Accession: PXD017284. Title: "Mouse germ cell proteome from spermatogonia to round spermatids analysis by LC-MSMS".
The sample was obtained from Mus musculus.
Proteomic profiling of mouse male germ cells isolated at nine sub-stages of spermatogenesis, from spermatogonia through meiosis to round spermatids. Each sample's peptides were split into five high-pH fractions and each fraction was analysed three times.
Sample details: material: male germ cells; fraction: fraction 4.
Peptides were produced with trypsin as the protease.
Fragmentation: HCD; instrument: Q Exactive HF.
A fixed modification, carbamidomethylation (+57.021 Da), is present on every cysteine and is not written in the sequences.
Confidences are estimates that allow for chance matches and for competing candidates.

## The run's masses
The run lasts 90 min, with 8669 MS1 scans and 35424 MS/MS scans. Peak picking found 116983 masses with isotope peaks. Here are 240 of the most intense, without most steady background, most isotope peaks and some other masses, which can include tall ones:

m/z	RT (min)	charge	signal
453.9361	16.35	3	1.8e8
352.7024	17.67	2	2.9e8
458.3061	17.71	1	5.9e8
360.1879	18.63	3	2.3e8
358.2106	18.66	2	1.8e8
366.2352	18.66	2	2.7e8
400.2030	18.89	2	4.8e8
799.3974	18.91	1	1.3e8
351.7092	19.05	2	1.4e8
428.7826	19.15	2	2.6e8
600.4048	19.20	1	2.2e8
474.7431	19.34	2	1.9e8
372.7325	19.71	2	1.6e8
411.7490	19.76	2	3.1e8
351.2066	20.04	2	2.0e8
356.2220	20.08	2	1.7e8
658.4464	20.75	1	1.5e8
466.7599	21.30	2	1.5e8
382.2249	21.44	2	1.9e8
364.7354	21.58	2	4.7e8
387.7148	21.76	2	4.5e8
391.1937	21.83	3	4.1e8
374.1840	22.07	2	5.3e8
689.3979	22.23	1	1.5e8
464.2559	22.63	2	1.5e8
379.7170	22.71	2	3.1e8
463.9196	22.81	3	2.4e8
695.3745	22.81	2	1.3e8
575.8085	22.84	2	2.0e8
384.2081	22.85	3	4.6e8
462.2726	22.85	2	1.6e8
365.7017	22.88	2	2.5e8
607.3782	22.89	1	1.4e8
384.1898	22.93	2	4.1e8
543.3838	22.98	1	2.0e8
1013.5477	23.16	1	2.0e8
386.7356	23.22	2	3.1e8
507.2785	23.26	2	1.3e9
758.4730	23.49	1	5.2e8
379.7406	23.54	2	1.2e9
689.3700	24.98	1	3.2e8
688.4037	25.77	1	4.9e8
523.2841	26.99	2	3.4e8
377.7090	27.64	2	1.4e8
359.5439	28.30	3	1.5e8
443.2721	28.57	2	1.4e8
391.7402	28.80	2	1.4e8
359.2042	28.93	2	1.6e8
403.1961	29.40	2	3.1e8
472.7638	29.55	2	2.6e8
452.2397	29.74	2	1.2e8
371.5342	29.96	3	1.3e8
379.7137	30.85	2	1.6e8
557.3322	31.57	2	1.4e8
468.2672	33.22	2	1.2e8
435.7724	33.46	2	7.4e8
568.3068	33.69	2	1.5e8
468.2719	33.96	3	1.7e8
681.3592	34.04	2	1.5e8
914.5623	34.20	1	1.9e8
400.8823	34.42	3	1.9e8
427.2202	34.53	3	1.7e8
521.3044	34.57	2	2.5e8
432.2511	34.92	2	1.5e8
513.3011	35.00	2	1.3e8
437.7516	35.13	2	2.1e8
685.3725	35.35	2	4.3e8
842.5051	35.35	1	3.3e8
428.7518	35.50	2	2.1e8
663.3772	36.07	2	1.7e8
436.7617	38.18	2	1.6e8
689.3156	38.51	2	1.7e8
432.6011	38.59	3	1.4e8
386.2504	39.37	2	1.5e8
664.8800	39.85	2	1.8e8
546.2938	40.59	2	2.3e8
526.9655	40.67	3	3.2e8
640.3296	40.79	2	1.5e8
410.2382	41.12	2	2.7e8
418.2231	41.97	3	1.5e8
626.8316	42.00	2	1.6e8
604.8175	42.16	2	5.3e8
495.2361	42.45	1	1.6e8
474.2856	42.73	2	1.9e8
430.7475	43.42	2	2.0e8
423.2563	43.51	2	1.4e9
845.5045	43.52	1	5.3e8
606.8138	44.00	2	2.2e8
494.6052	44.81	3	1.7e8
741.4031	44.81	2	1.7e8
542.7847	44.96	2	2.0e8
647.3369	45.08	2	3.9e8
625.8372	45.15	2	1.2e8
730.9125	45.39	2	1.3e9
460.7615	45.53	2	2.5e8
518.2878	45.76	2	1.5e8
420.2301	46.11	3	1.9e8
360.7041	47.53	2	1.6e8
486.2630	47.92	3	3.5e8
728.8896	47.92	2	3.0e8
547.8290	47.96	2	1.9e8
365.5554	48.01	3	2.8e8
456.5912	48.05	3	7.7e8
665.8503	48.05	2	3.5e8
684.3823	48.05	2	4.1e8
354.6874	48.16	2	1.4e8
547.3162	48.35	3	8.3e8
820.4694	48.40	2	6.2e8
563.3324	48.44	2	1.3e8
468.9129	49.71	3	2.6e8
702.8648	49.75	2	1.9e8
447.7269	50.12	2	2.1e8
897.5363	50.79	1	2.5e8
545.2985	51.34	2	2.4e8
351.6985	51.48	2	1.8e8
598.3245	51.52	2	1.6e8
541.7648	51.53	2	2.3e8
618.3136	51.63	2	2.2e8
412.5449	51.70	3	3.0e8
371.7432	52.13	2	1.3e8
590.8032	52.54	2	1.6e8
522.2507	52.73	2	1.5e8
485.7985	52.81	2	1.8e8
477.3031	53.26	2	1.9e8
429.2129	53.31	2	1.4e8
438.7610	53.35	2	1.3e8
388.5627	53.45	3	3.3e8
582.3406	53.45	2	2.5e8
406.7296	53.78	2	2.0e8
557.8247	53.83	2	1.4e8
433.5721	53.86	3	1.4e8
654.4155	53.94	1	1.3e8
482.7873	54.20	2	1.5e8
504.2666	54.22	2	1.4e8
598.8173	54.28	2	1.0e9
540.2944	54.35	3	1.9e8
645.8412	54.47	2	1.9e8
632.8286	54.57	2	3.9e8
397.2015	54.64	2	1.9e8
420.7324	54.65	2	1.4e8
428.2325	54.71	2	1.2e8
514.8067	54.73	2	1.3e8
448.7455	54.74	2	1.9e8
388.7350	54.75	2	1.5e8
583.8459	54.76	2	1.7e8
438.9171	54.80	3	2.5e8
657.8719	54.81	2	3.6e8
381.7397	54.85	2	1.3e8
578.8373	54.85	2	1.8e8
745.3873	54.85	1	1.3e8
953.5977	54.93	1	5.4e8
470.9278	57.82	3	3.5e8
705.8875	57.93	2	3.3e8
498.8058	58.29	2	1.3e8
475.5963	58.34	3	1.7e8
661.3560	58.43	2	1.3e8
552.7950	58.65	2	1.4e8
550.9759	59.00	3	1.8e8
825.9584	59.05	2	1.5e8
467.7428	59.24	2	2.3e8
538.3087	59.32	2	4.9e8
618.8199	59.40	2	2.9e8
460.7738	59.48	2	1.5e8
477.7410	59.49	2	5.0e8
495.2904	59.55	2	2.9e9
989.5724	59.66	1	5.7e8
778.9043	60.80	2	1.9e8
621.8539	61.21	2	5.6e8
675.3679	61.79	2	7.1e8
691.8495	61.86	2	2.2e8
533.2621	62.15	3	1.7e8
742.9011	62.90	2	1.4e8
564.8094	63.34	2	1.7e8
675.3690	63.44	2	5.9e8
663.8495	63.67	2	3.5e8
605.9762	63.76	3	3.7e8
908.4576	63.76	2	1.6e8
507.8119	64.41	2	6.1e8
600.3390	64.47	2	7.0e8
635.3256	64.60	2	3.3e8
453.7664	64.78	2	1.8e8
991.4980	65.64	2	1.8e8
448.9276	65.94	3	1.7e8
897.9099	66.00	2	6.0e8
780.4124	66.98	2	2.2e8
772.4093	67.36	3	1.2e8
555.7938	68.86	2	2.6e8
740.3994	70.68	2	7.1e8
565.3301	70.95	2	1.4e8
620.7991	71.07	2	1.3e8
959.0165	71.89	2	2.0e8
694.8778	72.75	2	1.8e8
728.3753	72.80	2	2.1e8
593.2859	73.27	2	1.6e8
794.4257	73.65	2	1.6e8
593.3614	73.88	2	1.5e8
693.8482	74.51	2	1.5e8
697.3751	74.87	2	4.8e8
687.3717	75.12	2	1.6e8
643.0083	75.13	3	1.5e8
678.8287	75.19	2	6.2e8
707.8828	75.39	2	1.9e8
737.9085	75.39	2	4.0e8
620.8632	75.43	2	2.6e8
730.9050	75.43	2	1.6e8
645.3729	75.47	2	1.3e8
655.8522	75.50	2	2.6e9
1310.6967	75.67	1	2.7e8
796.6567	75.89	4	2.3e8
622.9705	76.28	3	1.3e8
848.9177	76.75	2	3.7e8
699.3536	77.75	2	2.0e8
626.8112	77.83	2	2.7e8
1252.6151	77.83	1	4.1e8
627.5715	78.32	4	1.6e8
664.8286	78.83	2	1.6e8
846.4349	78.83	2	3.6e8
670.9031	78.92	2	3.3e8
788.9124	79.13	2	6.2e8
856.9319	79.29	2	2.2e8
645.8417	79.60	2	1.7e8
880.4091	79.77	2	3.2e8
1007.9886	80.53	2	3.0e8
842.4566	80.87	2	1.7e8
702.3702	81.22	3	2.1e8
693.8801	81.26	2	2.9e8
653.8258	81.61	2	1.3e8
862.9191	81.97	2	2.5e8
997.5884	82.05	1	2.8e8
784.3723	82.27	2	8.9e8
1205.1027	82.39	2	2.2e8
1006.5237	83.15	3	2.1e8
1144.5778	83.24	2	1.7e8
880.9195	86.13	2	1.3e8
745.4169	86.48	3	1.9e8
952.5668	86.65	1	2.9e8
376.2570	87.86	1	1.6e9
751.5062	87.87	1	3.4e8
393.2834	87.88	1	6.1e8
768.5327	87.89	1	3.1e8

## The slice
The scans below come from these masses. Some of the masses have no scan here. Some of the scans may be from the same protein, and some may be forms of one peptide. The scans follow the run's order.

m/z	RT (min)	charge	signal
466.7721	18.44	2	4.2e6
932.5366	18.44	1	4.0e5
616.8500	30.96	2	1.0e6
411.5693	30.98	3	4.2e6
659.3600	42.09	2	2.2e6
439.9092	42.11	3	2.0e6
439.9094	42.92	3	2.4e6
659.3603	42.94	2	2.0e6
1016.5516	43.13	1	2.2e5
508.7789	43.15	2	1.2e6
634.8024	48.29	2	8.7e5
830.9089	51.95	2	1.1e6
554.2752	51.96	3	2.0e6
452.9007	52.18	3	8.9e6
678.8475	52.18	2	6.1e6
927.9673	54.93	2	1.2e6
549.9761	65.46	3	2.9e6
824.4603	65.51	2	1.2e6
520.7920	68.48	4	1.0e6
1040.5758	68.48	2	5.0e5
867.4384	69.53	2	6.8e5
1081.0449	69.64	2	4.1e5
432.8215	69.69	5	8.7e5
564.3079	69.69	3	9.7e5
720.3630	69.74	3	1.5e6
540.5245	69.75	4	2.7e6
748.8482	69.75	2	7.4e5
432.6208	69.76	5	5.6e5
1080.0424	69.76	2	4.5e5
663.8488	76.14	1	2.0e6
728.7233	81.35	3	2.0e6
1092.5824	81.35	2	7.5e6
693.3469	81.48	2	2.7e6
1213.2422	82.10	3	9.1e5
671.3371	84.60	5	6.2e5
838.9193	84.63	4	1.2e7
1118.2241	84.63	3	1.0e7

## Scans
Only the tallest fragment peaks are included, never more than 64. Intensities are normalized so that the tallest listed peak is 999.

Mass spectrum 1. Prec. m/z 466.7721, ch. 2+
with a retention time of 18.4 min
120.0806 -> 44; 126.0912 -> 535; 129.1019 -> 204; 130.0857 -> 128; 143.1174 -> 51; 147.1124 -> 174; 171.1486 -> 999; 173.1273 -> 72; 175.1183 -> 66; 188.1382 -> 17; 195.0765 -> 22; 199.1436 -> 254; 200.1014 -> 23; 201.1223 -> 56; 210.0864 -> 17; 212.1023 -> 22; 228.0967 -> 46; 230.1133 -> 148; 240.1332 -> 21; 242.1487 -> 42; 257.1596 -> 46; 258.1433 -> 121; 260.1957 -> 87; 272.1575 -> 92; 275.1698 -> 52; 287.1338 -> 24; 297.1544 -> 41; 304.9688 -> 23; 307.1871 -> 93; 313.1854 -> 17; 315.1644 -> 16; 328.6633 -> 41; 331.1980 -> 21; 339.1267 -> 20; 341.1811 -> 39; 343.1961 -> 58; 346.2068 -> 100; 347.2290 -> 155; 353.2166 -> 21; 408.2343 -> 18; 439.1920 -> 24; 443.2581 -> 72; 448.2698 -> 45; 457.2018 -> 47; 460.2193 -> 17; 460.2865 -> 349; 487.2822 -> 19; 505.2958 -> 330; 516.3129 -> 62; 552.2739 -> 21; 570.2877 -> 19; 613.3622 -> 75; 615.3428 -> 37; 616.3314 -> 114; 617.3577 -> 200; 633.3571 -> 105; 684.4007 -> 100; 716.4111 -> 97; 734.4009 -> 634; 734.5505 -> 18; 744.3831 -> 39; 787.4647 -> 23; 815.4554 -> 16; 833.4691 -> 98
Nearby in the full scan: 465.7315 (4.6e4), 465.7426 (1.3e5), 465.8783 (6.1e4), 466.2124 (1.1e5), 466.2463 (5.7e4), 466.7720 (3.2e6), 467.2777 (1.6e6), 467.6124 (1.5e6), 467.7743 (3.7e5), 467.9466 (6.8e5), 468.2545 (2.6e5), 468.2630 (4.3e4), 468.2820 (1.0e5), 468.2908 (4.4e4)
Assignment: VVTQGTSLK
Confidence: 0.99
Peak identities: y1-H2O 129.1019 | y1-NH3 130.0857 | y1 147.1124 | a2 171.1486 | internal-VT-CO 173.1273 | b2 199.1436 | internal-VT 201.1223 | internal-TQ-H2O 212.1023 | internal-TQ 230.1133 | y2 260.1957 | internal-TQG 287.1338 | y3 347.2290 | y8-H2O²⁺ 408.2343 | y4 448.2698 | y5-H2O 487.2822 | y5 505.2958 | y6-H2O 615.3428 | y6-NH3 616.3314 | y6 633.3571 | y7 734.4009 | y8-H2O 815.4554 | y8 833.4691

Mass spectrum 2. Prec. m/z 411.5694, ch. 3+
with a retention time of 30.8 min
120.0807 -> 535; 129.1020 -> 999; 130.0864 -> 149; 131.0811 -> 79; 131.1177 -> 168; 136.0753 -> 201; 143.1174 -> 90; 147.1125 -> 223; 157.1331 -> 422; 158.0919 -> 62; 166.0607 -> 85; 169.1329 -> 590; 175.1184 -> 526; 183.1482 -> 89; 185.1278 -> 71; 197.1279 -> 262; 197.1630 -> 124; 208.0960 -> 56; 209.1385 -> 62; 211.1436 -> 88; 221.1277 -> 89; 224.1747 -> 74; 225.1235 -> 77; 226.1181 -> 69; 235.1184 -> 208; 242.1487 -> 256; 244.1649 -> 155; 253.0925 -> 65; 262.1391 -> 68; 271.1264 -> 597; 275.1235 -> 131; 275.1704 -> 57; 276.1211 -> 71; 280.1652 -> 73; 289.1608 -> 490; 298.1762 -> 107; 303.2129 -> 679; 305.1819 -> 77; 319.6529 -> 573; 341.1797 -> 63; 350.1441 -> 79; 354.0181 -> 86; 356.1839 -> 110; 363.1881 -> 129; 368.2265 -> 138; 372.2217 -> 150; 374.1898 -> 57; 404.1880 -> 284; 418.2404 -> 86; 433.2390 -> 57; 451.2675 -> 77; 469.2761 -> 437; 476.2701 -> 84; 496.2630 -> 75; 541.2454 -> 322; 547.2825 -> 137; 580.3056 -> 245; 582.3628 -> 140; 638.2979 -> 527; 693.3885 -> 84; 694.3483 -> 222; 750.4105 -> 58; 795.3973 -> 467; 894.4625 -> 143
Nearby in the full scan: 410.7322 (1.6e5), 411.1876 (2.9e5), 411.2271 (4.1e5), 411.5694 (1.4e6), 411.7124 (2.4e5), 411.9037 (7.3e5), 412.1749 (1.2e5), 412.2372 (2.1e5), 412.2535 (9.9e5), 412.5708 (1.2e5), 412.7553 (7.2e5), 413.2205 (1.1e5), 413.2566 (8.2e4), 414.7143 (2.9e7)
Assignment: KLPVTFEDKR
Confidence: 0.99
Peak identities: imm(F) 120.0807 | y1-NH3 158.0919 | y1 175.1184 | b4-NH3²⁺ 211.1436 | b2-H2O 224.1747 | internal-PVT-H2O 280.1652 | internal-PVT 298.1762 | y2 303.2129 | y3 418.2404 | y8²⁺ 496.2630 | y4 547.2825 | y5 694.3483 | y6 795.3973 | y7 894.4625
Probably co-isolated: LQLPPGAK (2+, m/z 412.25): y1 147.1125 | b2 242.1487 | y3 275.1704 | y4 372.2217 | y5 469.2761 | y6 582.3628

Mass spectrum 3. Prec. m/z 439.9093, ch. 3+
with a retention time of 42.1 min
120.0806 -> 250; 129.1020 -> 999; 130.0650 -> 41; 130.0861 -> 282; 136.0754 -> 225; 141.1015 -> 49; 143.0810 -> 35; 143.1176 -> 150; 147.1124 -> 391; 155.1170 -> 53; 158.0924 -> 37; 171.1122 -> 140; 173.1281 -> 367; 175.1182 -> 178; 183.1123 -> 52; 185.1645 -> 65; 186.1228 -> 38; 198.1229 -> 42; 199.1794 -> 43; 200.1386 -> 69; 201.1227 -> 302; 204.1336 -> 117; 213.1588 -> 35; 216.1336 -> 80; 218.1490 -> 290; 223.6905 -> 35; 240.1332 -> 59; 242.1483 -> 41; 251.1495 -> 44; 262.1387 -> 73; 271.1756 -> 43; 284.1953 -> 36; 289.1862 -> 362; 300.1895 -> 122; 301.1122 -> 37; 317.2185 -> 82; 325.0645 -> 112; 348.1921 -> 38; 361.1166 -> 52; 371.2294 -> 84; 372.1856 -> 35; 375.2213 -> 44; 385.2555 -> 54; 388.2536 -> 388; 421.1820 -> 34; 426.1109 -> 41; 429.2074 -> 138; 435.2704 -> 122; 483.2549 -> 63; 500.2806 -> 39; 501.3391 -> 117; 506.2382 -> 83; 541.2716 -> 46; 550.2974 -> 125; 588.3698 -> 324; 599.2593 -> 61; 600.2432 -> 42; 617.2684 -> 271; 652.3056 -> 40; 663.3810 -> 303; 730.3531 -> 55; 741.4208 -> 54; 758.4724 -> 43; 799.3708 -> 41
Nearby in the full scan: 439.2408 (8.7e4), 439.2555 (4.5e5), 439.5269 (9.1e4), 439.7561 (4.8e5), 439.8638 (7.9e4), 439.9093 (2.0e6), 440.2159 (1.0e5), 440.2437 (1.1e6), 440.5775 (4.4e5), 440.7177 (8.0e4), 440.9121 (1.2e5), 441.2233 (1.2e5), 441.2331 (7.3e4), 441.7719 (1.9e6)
Assignment: KQN(+0.98)GMGLSIVAAK
Confidence: 0.98
Peak identities: b2-H2O²⁺ 120.0806 | y1-H2O 129.1020 | y1-NH3 130.0861 | internal-AA 143.0810 | internal-GL-CO 143.1176 | y1 147.1124 | internal-GL 171.1122 | internal-IV-CO 185.1645 | y2-H2O 200.1386 | y2-NH3 201.1227 | internal-IV 213.1588 | y2 218.1490 | b2-NH3 240.1332 | internal-VAA 242.1483 | y3-H2O 271.1756 | internal-IVA 284.1953 | y3 289.1862 | internal-SIV 300.1895 | internal-QN(+0.98)G 301.1122 | internal-N(+0.98)GMG 361.1166 | y4-NH3 371.2294 | b3 372.1856 | y4 388.2536 | b4 429.2074 | y5 501.3391 | y6 588.3698 | b6-H2O 599.2593 | b6-NH3 600.2432 | b6 617.2684 | b7 730.3531 | y8 758.4724 | b8-H2O 799.3708

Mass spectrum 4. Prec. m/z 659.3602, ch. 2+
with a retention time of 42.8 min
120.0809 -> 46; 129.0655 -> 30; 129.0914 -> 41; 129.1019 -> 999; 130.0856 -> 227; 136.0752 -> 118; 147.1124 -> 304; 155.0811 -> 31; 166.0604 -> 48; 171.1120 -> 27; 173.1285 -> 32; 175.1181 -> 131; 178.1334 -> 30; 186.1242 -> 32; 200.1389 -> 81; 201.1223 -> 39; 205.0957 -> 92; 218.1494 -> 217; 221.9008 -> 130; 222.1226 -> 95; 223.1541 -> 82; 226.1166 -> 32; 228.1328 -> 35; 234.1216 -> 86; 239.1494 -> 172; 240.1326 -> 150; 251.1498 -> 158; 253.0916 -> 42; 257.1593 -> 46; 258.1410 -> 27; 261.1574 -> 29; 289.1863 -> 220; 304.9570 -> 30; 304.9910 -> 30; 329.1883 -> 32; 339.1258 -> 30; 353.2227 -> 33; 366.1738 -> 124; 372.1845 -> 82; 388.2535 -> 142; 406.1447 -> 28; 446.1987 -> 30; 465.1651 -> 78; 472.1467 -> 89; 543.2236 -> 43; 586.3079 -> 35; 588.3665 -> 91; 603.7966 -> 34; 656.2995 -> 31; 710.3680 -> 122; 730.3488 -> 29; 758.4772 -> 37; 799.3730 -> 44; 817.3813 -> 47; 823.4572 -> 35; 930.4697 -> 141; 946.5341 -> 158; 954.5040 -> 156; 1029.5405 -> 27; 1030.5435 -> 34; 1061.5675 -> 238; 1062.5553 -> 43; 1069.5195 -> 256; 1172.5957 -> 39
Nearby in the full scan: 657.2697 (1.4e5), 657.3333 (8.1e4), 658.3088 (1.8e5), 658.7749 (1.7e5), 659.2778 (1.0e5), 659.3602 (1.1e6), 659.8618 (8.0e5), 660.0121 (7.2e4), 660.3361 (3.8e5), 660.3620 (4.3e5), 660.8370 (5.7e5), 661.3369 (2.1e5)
The same neutral mass as scan 3, at another charge. The peaks in common include scan 3's b3, b7, y1, y2, y3, y4, y6 and y8.
Assignment: KQN(+0.98)GMGLSIVAAK
Confidence: 0.99
Peak identities: y1-H2O 129.1019 | y1-NH3 130.0856 | y1 147.1124 | internal-GL 171.1120 | y2-H2O 200.1389 | y2-NH3 201.1223 | y2 218.1494 | b2-H2O 239.1494 | b2-NH3 240.1326 | b2 257.1593 | y3 289.1863 | b3 372.1845 | y4 388.2535 | b5-NH3 543.2236 | b12²⁺ 586.3079 | y6 588.3665 | b7 730.3488 | y8 758.4772 | b8-H2O 799.3730 | b8 817.3813 | b9 930.4697 | y10 946.5341 | b10 1029.5405 | b10+i 1030.5435 | y11 1061.5675 | y12-NH3 1172.5957

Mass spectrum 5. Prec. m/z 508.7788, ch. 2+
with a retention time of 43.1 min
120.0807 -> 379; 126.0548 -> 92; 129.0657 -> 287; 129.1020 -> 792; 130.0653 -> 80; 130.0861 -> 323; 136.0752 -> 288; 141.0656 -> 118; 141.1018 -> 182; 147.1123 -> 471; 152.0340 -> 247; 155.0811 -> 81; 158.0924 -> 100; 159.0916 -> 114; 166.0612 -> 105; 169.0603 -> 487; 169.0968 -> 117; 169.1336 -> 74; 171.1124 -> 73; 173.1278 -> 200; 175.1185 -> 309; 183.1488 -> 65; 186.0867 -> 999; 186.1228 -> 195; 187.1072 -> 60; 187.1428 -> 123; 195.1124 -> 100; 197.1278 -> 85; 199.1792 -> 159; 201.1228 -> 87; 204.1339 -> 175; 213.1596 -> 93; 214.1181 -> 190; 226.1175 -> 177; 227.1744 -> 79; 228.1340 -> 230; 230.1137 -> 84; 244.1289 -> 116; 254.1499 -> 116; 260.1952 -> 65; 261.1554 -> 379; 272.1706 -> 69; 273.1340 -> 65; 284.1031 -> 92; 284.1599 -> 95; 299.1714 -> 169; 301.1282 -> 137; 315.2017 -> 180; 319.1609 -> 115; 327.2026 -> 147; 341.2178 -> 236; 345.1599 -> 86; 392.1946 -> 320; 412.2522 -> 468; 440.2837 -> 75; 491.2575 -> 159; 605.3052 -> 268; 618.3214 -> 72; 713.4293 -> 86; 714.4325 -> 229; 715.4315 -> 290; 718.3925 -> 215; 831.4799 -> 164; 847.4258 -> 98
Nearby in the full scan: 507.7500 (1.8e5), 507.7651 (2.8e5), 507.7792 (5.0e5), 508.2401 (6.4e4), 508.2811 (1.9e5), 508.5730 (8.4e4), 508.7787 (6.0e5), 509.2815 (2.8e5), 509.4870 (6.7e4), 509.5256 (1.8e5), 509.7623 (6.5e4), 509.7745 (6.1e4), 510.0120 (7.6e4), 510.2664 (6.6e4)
Assignment: GQLINVMNK
Confidence: 0.99
Peak identities: y1-H2O 129.1020 | y1-NH3 130.0861 | y1 147.1123 | a2 158.0924 | b2-NH3 169.0603 | b2 186.0867 | y2-NH3 244.1289 | y2 261.1554 | b3 299.1714 | internal-INV 327.2026 | internal-LIN 341.2178 | internal-NVM 345.1599 | y3 392.1946 | b4 412.2522 | internal-LINV 440.2837 | y4 491.2575 | y5 605.3052 | y6 718.3925 | y7 831.4799

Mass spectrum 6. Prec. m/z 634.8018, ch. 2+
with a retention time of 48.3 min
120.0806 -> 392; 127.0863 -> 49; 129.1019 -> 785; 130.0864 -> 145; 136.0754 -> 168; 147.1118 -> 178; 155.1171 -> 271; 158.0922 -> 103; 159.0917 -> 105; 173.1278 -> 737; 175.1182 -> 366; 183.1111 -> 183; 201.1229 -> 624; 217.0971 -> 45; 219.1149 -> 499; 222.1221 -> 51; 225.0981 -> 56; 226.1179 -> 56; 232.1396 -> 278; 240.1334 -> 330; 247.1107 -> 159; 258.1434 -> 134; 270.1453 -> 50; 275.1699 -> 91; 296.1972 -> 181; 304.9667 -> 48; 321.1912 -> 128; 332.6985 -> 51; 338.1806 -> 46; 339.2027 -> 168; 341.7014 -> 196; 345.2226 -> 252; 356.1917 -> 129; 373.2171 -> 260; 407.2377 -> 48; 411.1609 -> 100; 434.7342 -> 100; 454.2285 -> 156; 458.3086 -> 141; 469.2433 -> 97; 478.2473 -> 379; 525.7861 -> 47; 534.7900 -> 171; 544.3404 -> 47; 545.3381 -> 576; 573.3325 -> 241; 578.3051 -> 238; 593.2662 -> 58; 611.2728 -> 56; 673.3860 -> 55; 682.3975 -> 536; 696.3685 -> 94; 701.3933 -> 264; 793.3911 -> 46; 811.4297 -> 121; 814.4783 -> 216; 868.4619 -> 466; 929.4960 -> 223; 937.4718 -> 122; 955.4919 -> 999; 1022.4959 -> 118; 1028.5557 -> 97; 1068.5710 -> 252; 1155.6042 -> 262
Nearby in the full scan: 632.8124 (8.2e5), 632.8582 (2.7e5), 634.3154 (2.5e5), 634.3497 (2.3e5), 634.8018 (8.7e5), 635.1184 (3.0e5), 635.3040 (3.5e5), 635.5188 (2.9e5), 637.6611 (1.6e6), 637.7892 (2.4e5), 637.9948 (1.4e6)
Assignment: M(+15.99)VSMMEGVIQK
Confidence: 0.90
Peak identities: y1-H2O 129.1019 | y1-NH3 130.0864 | y1 147.1118 | b2-CH4SO 183.1111 | a2 219.1149 | b2 247.1107 | y2-NH3 258.1434 | b3-CH4SO 270.1453 | y2 275.1699 | y5 544.3404 | y6 673.3860 | y9 1022.4959

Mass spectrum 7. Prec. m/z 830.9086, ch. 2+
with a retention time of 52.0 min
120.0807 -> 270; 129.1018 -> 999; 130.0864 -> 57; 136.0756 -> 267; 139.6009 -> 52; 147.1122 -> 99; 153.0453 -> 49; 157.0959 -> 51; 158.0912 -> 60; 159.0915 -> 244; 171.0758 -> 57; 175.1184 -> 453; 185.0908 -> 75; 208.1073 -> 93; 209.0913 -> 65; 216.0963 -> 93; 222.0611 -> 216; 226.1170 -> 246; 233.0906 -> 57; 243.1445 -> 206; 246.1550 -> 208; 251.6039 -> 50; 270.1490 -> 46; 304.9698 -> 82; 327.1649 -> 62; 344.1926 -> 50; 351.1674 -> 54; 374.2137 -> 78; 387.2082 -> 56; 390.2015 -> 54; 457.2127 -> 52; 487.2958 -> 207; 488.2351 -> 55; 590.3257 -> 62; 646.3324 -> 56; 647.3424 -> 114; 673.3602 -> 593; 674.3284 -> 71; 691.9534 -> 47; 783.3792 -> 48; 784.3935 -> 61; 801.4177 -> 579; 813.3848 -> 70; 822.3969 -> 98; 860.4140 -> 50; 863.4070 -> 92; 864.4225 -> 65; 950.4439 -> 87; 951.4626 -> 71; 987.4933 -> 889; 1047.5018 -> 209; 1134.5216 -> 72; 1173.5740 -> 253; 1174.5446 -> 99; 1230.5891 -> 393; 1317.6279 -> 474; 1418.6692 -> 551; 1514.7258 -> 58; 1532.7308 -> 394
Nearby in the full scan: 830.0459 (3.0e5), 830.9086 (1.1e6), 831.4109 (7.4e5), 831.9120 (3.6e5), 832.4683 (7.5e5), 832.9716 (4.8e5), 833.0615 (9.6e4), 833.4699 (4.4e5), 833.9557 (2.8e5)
Assignment: KNTSGWWQGELQAR
Confidence: 0.99
Peak identities: y1-NH3 158.0912 | imm(W) 159.0915 | y1 175.1184 | internal-NT 216.0963 | b2-NH3 226.1170 | b2 243.1445 | y2 246.1550 | b3-NH3 327.1649 | b3 344.1926 | y3 374.2137 | y4 487.2958 | a6 646.3324 | y6 673.3602 | b6 674.3284 | y7-NH3 784.3935 | y7 801.4177 | precursor-NH3²⁺ 822.3969 | y8 987.4933 | y9 1173.5740 | y10 1230.5891 | y11 1317.6279 | y12 1418.6692 | y13-H2O 1514.7258 | y13 1532.7308

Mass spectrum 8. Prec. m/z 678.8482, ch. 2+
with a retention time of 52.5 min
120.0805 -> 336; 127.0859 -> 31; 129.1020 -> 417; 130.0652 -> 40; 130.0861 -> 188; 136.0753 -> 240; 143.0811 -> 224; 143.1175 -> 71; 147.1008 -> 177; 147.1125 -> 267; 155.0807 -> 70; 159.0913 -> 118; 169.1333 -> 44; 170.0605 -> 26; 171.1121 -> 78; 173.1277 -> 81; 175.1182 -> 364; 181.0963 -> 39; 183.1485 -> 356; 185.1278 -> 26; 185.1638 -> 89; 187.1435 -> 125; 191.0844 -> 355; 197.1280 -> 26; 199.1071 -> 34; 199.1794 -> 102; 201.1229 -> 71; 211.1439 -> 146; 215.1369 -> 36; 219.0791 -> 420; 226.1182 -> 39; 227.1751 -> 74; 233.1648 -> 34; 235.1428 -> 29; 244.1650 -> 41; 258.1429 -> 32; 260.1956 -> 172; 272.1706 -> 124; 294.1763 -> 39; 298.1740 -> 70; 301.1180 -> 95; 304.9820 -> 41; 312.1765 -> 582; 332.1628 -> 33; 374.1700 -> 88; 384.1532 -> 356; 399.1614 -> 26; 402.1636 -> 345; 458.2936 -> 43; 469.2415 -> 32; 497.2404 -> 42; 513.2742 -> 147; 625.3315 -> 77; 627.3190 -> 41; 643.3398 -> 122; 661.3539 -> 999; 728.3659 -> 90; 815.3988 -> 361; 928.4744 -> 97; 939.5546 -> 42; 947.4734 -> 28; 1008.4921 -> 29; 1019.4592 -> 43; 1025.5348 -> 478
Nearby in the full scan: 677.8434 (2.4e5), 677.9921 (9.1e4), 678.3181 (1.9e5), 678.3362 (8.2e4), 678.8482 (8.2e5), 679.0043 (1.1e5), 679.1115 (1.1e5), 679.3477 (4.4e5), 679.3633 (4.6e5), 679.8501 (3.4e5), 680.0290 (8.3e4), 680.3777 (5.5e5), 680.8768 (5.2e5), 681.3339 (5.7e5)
Assignment: SMLPLSTSLDHR
Confidence: 0.99
Peak identities: y1 175.1182 | a2 191.0844 | b2 219.0791 | internal-PLS 298.1740 | y2 312.1765 | b3 332.1628 | y9²⁺ 513.2742 | y5 627.3190 | y6 728.3659 | y7 815.3988 | y8 928.4744 | y9 1025.5348

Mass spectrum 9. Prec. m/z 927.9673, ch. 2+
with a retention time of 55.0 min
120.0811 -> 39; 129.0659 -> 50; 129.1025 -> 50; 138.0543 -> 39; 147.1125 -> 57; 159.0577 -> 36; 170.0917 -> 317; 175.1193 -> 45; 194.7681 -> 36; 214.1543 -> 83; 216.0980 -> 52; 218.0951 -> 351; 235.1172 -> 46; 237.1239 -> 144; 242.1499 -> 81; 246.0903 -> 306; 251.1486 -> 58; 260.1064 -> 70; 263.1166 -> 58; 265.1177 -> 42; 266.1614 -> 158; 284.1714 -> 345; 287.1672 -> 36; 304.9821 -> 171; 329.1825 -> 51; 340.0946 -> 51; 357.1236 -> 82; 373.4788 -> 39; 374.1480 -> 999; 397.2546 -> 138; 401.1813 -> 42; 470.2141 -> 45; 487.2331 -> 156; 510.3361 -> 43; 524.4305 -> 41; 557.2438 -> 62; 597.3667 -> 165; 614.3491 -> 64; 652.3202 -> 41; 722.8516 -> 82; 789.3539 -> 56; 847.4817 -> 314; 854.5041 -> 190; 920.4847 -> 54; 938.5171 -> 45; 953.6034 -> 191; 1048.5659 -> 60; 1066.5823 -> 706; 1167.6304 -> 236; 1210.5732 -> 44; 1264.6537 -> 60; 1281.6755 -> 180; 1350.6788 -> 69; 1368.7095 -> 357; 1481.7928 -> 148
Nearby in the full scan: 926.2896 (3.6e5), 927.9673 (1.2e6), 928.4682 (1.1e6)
Assignment: NMQLSNTPDSGISLLHK
Confidence: 0.99
Peak identities: y1-H2O 129.1025 | y1 147.1125 | internal-QL-CO 214.1543 | internal-NT 216.0980 | a2 218.0951 | internal-QL 242.1499 | b2 246.0903 | internal-LH 251.1486 | internal-MQ 260.1064 | y2-H2O 266.1614 | y2 284.1714 | internal-QLS 329.1825 | b3-NH3 357.1236 | b3 374.1480 | y3 397.2546 | b4 487.2331 | y4 510.3361 | y5 597.3667 | b7 789.3539 | y8 854.5041 | y10-H2O 1048.5659 | y10 1066.5823 | y11 1167.6304 | y12-NH3 1264.6537 | y12 1281.6755 | y13 1368.7095 | y14 1481.7928

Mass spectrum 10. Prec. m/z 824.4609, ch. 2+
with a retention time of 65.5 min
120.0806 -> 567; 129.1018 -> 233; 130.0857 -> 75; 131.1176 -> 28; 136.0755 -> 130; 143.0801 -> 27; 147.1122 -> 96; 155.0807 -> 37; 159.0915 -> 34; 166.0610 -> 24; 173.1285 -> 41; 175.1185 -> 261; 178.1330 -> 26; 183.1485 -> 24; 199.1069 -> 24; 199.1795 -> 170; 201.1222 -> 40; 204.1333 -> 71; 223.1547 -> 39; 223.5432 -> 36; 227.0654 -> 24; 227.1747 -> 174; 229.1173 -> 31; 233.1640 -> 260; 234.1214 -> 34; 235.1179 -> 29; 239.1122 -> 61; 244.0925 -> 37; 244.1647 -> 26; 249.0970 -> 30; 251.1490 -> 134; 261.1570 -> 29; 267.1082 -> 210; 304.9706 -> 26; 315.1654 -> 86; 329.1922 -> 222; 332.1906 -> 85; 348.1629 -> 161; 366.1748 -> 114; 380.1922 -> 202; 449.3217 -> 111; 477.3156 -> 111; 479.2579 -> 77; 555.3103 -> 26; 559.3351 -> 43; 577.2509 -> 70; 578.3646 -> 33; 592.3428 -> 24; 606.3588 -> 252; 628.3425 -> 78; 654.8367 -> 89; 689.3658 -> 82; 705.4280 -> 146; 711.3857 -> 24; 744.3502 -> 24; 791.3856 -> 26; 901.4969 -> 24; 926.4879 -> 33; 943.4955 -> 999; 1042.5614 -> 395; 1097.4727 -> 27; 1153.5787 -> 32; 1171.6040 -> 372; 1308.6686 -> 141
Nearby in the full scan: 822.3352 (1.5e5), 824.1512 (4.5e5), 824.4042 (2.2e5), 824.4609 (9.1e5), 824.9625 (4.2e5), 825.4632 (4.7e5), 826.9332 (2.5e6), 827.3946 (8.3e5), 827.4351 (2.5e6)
Assignment: LLLHEVPTGEVWVR
Confidence: 0.99
Peak identities: imm(W) 159.0915 | y1 175.1185 | internal-PT 199.1069 | a2 199.1795 | internal-EV-CO 201.1222 | internal-LH-CO 223.1547 | b2 227.1747 | internal-EV 229.1173 | internal-HE-CO 239.1122 | internal-HE-H2O 249.0970 | internal-LH 251.1490 | internal-HE 267.1082 | internal-HEV-H2O 348.1629 | internal-HEV 366.1748 | internal-LHE 380.1922 | a4 449.3217 | b4 477.3156 | internal-LHEV 479.2579 | y4 559.3351 | a5 578.3646 | b5 606.3588 | y11²⁺ 654.8367 | b6 705.4280 | y12²⁺ 711.3857 | y8 943.4955 | y9 1042.5614 | y10 1171.6040 | y11 1308.6686

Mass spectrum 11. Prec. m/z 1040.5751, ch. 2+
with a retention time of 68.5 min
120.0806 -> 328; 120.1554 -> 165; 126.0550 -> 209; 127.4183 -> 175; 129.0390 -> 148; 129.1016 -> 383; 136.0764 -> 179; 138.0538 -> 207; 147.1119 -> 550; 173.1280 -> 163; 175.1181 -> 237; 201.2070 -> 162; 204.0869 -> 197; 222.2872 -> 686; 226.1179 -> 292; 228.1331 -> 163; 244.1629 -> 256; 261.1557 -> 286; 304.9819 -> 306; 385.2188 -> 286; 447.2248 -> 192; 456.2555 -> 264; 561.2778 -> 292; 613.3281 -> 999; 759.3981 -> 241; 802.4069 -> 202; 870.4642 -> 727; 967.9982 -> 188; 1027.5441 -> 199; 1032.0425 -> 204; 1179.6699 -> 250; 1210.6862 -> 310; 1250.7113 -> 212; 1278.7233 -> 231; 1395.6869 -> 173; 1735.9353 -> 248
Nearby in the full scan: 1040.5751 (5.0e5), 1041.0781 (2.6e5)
Assignment: RLDIDEKPLVVQLNWNK
Confidence: 0.99
Peak identities: y1-H2O 129.1016 | y1 147.1119 | internal-VQ 228.1331 | y2 261.1557 | b3 385.2188 | y4 561.2778 | b5 613.3281 | y6 802.4069 | b7 870.4642 | b10 1179.6699 | y10 1210.6862 | b11 1278.7233

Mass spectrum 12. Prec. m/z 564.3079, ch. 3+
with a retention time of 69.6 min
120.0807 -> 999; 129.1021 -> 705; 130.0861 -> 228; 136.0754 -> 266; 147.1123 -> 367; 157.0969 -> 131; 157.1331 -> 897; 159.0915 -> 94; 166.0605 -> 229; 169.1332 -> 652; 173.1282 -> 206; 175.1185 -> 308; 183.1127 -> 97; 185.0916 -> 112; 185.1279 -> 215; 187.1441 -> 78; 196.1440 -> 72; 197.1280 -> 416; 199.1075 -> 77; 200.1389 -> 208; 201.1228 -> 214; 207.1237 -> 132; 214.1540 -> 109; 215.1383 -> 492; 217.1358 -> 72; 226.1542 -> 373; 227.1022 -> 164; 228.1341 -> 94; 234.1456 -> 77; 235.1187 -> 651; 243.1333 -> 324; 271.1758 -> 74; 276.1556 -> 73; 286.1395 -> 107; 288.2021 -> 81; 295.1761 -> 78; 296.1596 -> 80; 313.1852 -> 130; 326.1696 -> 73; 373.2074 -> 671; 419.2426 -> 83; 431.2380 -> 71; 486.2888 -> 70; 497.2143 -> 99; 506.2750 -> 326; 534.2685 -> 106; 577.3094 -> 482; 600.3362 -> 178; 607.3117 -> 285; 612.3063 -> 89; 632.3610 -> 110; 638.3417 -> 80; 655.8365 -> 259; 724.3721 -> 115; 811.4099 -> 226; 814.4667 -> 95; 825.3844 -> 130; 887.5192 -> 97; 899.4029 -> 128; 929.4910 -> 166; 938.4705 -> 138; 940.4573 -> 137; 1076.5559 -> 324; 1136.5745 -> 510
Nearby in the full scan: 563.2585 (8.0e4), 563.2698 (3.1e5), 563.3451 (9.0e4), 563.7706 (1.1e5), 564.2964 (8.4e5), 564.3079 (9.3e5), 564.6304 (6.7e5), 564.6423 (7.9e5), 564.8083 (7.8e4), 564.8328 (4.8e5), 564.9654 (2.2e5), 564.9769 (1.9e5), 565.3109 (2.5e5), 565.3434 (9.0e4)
Assignment: ALPVPHFDTINLPEK
Confidence: 0.99
Peak identities: imm(F) 120.0807 | y1-H2O 129.1021 | y1-NH3 130.0861 | y1 147.1123 | a2 157.1331 | b2 185.1279 | y2 276.1556 | y3 373.2074 | internal-PVPH 431.2380 | y4 486.2888 | internal-PHFD 497.2143 | y5 600.3362 | y10²⁺ 607.3117 | y11²⁺ 655.8365 | y7 814.4667 | y8 929.4910 | y9 1076.5559
Probably co-isolated: LESPKPVESFASMLR (3+, m/z 564.30): y1 175.1185 | b2 243.1333 | y2 288.2021 | y3 419.2426 | y4 506.2750 | y5 577.3094 | y7 811.4099 | y8 940.4573 | y10 1136.5745

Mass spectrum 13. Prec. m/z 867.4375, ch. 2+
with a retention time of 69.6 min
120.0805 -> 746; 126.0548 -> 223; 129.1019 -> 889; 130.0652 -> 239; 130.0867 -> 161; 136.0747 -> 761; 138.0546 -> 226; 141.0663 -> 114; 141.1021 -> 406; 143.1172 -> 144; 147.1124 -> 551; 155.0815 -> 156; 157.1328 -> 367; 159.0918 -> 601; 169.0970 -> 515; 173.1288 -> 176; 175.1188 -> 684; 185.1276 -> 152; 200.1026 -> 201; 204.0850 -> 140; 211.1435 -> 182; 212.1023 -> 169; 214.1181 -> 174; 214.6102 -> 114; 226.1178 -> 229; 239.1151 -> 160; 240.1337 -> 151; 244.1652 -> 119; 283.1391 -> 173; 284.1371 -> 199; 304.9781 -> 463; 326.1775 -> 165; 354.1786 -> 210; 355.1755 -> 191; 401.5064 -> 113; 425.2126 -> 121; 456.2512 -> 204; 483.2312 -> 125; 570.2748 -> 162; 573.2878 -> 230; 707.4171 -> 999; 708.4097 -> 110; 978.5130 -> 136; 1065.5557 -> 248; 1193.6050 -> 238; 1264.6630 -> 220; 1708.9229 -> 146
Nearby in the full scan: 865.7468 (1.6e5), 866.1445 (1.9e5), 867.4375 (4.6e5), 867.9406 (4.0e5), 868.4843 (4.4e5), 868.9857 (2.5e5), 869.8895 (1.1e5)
Assignment: WPWAQSAAEPPPAGLR
Confidence: 0.90
Peak identities: imm(W) 159.0918 | y1 175.1188 | internal-PAG 226.1178 | b2 284.1371 | internal-PWA 355.1755 | internal-PWAQ 483.2312 | y7 707.4171 | y10 978.5130 | y11 1065.5557 | y12 1193.6050 | y13 1264.6630

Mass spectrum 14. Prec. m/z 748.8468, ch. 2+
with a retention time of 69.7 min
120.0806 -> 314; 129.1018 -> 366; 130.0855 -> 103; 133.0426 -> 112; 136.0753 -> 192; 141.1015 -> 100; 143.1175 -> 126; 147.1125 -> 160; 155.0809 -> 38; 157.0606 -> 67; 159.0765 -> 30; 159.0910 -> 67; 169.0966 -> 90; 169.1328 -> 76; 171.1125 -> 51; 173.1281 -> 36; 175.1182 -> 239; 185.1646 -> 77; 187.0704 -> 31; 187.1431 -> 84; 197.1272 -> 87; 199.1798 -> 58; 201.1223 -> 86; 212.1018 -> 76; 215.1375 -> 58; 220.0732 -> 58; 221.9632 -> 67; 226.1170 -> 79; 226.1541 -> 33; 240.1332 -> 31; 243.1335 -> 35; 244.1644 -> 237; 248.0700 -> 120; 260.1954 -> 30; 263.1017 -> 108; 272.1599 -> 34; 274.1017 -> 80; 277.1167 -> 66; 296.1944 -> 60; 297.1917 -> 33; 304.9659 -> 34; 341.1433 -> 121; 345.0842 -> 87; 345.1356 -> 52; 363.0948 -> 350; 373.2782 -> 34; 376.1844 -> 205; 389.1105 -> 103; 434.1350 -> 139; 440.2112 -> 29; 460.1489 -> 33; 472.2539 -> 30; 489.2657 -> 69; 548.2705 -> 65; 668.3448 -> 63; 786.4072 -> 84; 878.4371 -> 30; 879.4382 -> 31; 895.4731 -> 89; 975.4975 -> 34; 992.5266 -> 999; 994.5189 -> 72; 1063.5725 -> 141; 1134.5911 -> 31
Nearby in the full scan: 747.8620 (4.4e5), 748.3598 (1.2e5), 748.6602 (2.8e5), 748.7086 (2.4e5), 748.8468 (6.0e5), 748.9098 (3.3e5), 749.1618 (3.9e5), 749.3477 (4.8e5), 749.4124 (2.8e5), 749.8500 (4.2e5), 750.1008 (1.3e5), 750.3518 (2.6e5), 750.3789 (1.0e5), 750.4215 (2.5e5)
Assignment: CSDAAPGGIFGFAAR
Confidence: 0.99
Peak identities: imm(F) 120.0806 | a1 133.0426 | internal-AP-CO 141.1015 | internal-GI-CO 143.1175 | internal-PG 155.0809 | internal-DA-CO 159.0765 | internal-AP 169.0966 | internal-GI 171.1125 | y1 175.1182 | internal-DA 187.0704 | internal-PGG 212.1018 | a2 220.0732 | internal-APG 226.1170 | internal-AAP 240.1332 | b2 248.0700 | internal-SDA 274.1017 | b3-H2O 345.0842 | b3 363.0948 | b4 434.1350 | internal-PGGIF 472.2539 | y6 668.3448 | y9-NH3 878.4371 | y9-NH3+i 879.4382 | y9 895.4731 | y10-NH3 975.4975 | y10 992.5266 | y11 1063.5725 | y12 1134.5911

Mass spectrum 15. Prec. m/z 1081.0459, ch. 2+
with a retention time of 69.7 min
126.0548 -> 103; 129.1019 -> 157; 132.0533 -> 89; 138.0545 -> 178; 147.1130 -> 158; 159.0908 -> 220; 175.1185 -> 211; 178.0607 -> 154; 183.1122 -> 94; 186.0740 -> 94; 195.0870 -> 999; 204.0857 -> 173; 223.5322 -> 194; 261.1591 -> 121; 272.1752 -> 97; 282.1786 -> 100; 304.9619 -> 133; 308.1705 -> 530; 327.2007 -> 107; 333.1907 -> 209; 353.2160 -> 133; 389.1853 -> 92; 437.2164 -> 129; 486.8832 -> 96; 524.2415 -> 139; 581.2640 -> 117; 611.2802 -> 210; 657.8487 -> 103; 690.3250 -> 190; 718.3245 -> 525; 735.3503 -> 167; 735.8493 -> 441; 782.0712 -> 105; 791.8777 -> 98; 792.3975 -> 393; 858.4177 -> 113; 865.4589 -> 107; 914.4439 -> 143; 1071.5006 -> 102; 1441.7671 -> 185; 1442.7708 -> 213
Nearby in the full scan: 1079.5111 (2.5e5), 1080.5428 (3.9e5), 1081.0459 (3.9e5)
Assignment: GHLESGHPELFHQLMLWK picked at isotope +2
Confidence: 0.99
Peak identities: y1-H2O 129.1019 | y1 147.1130 | imm(W) 159.0908 | b2 195.0870 | internal-LF 261.1591 | b3 308.1705 | y2 333.1907 | b4 437.2164 | b5 524.2415 | b6 581.2640 | a7 690.3250 | b7 718.3245 | b13²⁺ 735.3503 | b13²⁺+i 735.8493 | b14²⁺ 791.8777 | y11 1441.7671 | y11+i 1442.7708

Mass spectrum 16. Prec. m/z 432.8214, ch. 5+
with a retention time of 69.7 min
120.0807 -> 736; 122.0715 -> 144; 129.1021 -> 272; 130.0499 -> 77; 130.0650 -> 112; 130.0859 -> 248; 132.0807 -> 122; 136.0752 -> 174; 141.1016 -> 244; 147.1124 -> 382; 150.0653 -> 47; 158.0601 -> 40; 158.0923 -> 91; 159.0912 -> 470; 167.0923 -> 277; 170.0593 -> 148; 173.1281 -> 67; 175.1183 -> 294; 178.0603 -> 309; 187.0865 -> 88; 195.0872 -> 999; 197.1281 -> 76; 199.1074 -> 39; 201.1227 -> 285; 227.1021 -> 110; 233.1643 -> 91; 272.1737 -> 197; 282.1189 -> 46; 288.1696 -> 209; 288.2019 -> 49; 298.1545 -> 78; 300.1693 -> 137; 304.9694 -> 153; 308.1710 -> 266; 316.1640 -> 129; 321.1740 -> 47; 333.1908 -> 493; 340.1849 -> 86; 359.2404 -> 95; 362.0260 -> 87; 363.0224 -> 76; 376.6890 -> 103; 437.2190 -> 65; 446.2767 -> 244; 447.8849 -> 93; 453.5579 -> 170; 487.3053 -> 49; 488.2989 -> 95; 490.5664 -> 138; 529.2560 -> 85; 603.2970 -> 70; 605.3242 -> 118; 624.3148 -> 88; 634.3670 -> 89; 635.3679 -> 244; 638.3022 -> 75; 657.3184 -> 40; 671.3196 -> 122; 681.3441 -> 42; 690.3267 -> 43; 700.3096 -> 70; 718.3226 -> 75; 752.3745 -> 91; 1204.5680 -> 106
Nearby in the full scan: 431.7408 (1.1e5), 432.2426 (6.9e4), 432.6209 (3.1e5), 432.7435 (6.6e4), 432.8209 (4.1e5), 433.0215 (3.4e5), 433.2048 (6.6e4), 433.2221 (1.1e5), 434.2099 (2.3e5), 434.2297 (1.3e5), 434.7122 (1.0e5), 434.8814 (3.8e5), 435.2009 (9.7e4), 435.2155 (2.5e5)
Assignment: GHLESGHPELFHQLMLWK picked at isotope +1
Confidence: 0.99
Peak identities: imm(F) 120.0807 | y1-H2O 129.1021 | y1-NH3 130.0859 | y1 147.1124 | imm(W) 159.0912 | a2 167.0923 | b2 195.0872 | internal-PE-CO 199.1074 | internal-PE 227.1021 | internal-LW-CO 272.1737 | internal-SGH 282.1189 | internal-LW 300.1693 | b3 308.1710 | y2-NH3 316.1640 | y2 333.1908 | internal-PEL 340.1849 | b4 437.2190 | y3 446.2767 | b12³⁺ 447.8849 | b13³⁺ 490.5664 | b10²⁺ 529.2560 | internal-PELFH 624.3148 | b12²⁺ 671.3196 | a7 690.3267 | b7-H2O 700.3096 | b7 718.3226 | internal-PELFHQ 752.3745 | b11 1204.5680

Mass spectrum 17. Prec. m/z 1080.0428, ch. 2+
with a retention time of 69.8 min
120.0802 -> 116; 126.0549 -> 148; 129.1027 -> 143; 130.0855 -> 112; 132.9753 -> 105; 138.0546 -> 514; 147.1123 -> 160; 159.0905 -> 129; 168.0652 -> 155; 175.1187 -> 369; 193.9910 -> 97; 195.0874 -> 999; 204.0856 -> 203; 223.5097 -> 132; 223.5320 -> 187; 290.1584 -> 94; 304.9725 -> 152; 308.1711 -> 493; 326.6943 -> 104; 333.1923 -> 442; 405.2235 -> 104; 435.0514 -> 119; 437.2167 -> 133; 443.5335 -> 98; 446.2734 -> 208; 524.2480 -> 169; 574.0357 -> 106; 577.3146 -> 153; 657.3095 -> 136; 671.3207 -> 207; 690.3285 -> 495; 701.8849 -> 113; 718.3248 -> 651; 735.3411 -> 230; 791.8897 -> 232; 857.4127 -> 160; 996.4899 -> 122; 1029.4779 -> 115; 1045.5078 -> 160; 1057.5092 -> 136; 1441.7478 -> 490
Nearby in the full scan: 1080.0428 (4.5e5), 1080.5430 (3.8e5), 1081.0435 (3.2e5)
Assignment: GHLESGHPELFHQLMLWK
Confidence: 0.99
Peak identities: imm(F) 120.0802 | y1-H2O 129.1027 | y1-NH3 130.0855 | y1 147.1123 | imm(W) 159.0905 | b2 195.0874 | b3-H2O 290.1584 | b3 308.1711 | y2 333.1923 | b4 437.2167 | y3 446.2734 | b5 524.2480 | y4 577.3146 | b12²⁺ 671.3207 | a7 690.3285 | b7 718.3248 | b13²⁺ 735.3411 | b14²⁺ 791.8897 | b15²⁺ 857.4127 | b10 1057.5092 | y11 1441.7478

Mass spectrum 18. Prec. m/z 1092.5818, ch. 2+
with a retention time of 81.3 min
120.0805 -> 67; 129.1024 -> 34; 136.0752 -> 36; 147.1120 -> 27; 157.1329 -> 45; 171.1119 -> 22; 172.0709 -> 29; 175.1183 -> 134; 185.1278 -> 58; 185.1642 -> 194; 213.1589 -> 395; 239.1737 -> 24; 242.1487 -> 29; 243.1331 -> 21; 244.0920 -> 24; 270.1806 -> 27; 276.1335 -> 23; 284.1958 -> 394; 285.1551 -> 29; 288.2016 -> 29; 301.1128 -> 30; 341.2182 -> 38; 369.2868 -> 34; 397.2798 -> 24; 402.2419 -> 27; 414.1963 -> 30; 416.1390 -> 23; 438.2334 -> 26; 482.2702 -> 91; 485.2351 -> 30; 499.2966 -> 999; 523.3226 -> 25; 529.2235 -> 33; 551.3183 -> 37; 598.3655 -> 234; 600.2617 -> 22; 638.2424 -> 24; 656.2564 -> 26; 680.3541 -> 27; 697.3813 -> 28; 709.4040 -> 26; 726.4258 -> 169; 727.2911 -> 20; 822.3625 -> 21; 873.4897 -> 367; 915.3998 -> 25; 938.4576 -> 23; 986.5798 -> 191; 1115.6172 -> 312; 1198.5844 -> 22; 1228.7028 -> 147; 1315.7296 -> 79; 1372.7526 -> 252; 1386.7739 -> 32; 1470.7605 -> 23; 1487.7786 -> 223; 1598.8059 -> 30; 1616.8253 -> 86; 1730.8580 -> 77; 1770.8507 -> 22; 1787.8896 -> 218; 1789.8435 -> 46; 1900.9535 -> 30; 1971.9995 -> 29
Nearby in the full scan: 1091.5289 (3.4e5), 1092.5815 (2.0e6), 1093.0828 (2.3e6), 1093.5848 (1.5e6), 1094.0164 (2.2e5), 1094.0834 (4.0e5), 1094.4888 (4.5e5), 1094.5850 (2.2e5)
Assignment: VLALGNEDGSIEIFQVPNLR
Confidence: 0.99
Peak identities: imm(F) 120.0805 | internal-LA-CO 157.1329 | internal-LG 171.1119 | internal-GN 172.0709 | y1 175.1183 | internal-LA 185.1278 | a2 185.1642 | b2 213.1589 | internal-ALG 242.1487 | internal-IE 243.1331 | internal-NE 244.0920 | internal-FQ 276.1335 | b3 284.1958 | internal-LGN 285.1551 | y2 288.2016 | internal-GNE 301.1128 | a4 369.2868 | b4 397.2798 | y3 402.2419 | internal-LGNE 414.1963 | internal-GNED 416.1390 | y4-NH3 482.2702 | y4 499.2966 | b6-NH3 551.3183 | y5 598.3655 | b7-NH3 680.3541 | b7 697.3813 | y6-NH3 709.4040 | y6 726.4258 | y7 873.4897 | b10-H2O 938.4576 | y8 986.5798 | y9 1115.6172 | b12 1198.5844 | y10 1228.7028 | y11 1315.7296 | y12 1372.7526 | y13-NH3 1470.7605 | y13 1487.7786 | y14-H2O 1598.8059 | y14 1616.8253 | y15 1730.8580 | y16-NH3 1770.8507 | y16 1787.8896 | y17 1900.9535 | y18 1971.9995

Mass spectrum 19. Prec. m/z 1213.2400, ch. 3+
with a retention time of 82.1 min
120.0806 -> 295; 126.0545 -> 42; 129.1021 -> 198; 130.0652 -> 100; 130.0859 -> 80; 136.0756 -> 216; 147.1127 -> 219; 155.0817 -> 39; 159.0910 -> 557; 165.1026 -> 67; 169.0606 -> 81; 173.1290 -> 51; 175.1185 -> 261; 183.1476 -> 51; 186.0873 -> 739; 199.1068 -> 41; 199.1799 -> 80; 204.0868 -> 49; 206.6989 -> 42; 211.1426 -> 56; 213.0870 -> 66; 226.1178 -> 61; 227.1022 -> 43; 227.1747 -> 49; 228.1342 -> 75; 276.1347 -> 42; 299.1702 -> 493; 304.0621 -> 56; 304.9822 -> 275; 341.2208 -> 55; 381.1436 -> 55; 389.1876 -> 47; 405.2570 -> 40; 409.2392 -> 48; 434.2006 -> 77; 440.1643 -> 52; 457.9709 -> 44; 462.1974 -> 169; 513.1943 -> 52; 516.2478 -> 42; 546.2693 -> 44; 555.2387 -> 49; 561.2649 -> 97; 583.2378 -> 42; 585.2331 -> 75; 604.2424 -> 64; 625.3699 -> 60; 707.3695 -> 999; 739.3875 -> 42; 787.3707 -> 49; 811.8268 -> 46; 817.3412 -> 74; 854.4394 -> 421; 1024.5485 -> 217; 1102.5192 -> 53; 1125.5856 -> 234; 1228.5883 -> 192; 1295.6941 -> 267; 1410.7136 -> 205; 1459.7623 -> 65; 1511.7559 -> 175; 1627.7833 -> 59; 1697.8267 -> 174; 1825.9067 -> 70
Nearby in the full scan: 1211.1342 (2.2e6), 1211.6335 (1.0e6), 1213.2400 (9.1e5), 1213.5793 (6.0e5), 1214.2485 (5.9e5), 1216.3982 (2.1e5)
Compared with scan 5, this peptide measures about 2621.16 Da heavier. Recurring here: scan 5's b2, b3 and y1.
Assignment: GQLINVMNKDDPDWWQGETN(+0.98)GLTGLFPSNYVK
Confidence: 0.90
Peak identities: imm(F) 120.0806 | y1-H2O 129.1021 | y1-NH3 130.0859 | imm(Y) 136.0756 | y1 147.1127 | imm(W) 159.0910 | b2-NH3 169.0606 | b2 186.0873 | internal-LI-CO 199.1799 | internal-DP 213.0870 | internal-LI 227.1747 | internal-IN 228.1342 | b3 299.1702 | y3 409.2392 | internal-PSNY 462.1974 | internal-PSNYV 561.2649 | b6 625.3699 | y6 707.3695 | b7-NH3 739.3875 | y7 854.4394 | y9 1024.5485 | y10 1125.5856 | b11 1228.5883 | y12 1295.6941 | y13 1410.7136 | y14 1511.7559 | y16 1697.8267 | y17 1825.9067

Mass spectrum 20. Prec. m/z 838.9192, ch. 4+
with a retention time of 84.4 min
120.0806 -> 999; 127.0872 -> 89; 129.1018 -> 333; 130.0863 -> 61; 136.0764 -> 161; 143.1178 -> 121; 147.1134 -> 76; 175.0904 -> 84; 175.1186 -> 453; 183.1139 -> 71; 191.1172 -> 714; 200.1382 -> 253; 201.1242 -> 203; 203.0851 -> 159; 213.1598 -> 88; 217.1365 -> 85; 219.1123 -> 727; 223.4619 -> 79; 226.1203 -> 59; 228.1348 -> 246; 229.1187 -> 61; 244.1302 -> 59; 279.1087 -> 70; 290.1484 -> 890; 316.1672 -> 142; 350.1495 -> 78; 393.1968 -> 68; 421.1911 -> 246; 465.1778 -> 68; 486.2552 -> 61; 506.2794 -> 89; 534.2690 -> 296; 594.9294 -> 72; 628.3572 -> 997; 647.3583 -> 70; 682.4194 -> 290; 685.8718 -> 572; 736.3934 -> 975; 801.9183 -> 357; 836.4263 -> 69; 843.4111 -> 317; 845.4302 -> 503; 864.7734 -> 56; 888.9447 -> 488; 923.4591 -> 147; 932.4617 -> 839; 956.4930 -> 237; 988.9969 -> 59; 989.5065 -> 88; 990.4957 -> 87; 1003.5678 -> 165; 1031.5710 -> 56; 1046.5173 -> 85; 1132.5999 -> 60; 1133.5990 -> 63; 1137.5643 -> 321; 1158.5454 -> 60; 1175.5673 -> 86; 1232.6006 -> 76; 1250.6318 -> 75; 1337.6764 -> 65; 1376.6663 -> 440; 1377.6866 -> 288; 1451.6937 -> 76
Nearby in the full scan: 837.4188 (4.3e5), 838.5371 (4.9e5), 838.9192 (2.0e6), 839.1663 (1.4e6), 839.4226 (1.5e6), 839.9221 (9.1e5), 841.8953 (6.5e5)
Assignment: AFAMIIDKLEEDISSSMTN(+0.98)STAASRPPVTLR
Confidence: 0.98
Peak identities: imm(F) 120.0806 | internal-AM-CO 175.0904 | y1 175.1186 | internal-IS-H2O 183.1139 | a2 191.1172 | internal-IS 201.1242 | internal-AM 203.0851 | b2 219.1123 | internal-ID 229.1187 | internal-DK 244.1302 | b3 290.1484 | internal-AMI 316.1672 | internal-FAM 350.1495 | a4 393.1968 | b4 421.1911 | internal-DKLE 486.2552 | a5 506.2794 | b5 534.2690 | y12²⁺ 628.3572 | b6 647.3583 | y6 682.4194 | y13²⁺ 685.8718 | y14²⁺ 736.3934 | y15²⁺ 801.9183 | y16-H2O²⁺ 836.4263 | y16²⁺ 845.4302 | y17²⁺ 888.9447 | y18²⁺ 932.4617 | y19²⁺ 988.9969 | y19²⁺+i 989.5065 | b9 1003.5678 | y20²⁺ 1046.5173 | b10 1132.5999 | b10+i 1133.5990 | y22²⁺ 1175.5673 | b12 1376.6663

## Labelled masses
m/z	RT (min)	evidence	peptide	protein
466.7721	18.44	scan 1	VVTQGTSLK	Phgdh
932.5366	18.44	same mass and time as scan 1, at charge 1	VVTQGTSLK	Phgdh
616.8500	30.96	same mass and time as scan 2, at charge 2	KLPVTFEDKR	Itsn2
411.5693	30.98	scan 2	KLPVTFEDKR	Itsn2
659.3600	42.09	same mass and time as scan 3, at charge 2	KQN(+0.98)GMGLSIVAAK	Afdn
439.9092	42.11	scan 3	KQN(+0.98)GMGLSIVAAK	Afdn
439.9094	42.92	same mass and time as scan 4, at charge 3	KQN(+0.98)GMGLSIVAAK	Afdn
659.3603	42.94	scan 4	KQN(+0.98)GMGLSIVAAK	Afdn
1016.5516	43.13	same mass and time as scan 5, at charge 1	GQLINVMNK	Itsn2
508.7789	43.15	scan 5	GQLINVMNK	Itsn2
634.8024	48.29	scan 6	M(+15.99)VSMMEGVIQK	Afdn
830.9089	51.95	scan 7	KNTSGWWQGELQAR	Itsn2
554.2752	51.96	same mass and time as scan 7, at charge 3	KNTSGWWQGELQAR	Itsn2
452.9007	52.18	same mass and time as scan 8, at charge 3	SMLPLSTSLDHR	Gemin5
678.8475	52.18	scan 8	SMLPLSTSLDHR	Gemin5
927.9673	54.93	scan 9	NMQLSNTPDSGISLLHK	Itsn2
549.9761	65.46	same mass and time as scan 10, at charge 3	LLLHEVPTGEVWVR	Itsn2
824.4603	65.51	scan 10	LLLHEVPTGEVWVR	Itsn2
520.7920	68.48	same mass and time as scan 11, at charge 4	RLDIDEKPLVVQLNWNK	Afdn
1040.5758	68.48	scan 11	RLDIDEKPLVVQLNWNK	Afdn
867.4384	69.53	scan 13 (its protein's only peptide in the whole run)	WPWAQSAAEPPPAGLR	Sft2d3 (rests on one peptide)
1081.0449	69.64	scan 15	GHLESGHPELFHQLMLWK picked at isotope +2	Gemin5
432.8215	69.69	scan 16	GHLESGHPELFHQLMLWK picked at isotope +1	Gemin5
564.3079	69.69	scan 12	ALPVPHFDTINLPEK	Tpx2
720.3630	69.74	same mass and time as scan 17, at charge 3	GHLESGHPELFHQLMLWK	Gemin5
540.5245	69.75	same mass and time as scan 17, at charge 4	GHLESGHPELFHQLMLWK	Gemin5
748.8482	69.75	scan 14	CSDAAPGGIFGFAAR	Gemin5
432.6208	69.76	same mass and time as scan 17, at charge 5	GHLESGHPELFHQLMLWK	Gemin5
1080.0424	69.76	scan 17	GHLESGHPELFHQLMLWK	Gemin5
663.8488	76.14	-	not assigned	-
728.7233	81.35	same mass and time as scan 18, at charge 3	VLALGNEDGSIEIFQVPNLR	Gemin5
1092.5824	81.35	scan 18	VLALGNEDGSIEIFQVPNLR	Gemin5
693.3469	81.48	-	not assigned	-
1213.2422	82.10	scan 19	GQLINVMNKDDPDWWQGETN(+0.98)GLTGLFPSNYVK	Itsn2
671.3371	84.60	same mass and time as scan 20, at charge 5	AFAMIIDKLEEDISSSMTN(+0.98)STAASRPPVTLR	Pcbp2
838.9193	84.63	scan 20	AFAMIIDKLEEDISSSMTN(+0.98)STAASRPPVTLR	Pcbp2
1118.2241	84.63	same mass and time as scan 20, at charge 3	AFAMIIDKLEEDISSSMTN(+0.98)STAASRPPVTLR	Pcbp2

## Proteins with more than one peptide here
- Scans 2, 5, 7, 9, 10 and 19: 6 peptides of Intersectin-2 (Itsn2, Q9Z0R6). These scans cover residues 359-368, 568-584, 1046-1059, 1112-1143 and 1634-1647 of its 1659 residues.
- Scans 3, 4, 6 and 11: 3 peptides of Afadin (Afdn, Q9QZQ1). These scans cover residues 103-119, 670-680 and 1014-1026 of its 1820 residues.
- Scans 8, 14, 15, 16, 17 and 18: 4 peptides of Gem-associated protein 5 (Gemin5, Q8BX17). These scans cover residues 19-33, 550-569, 845-856 and 911-928 of its 1502 residues.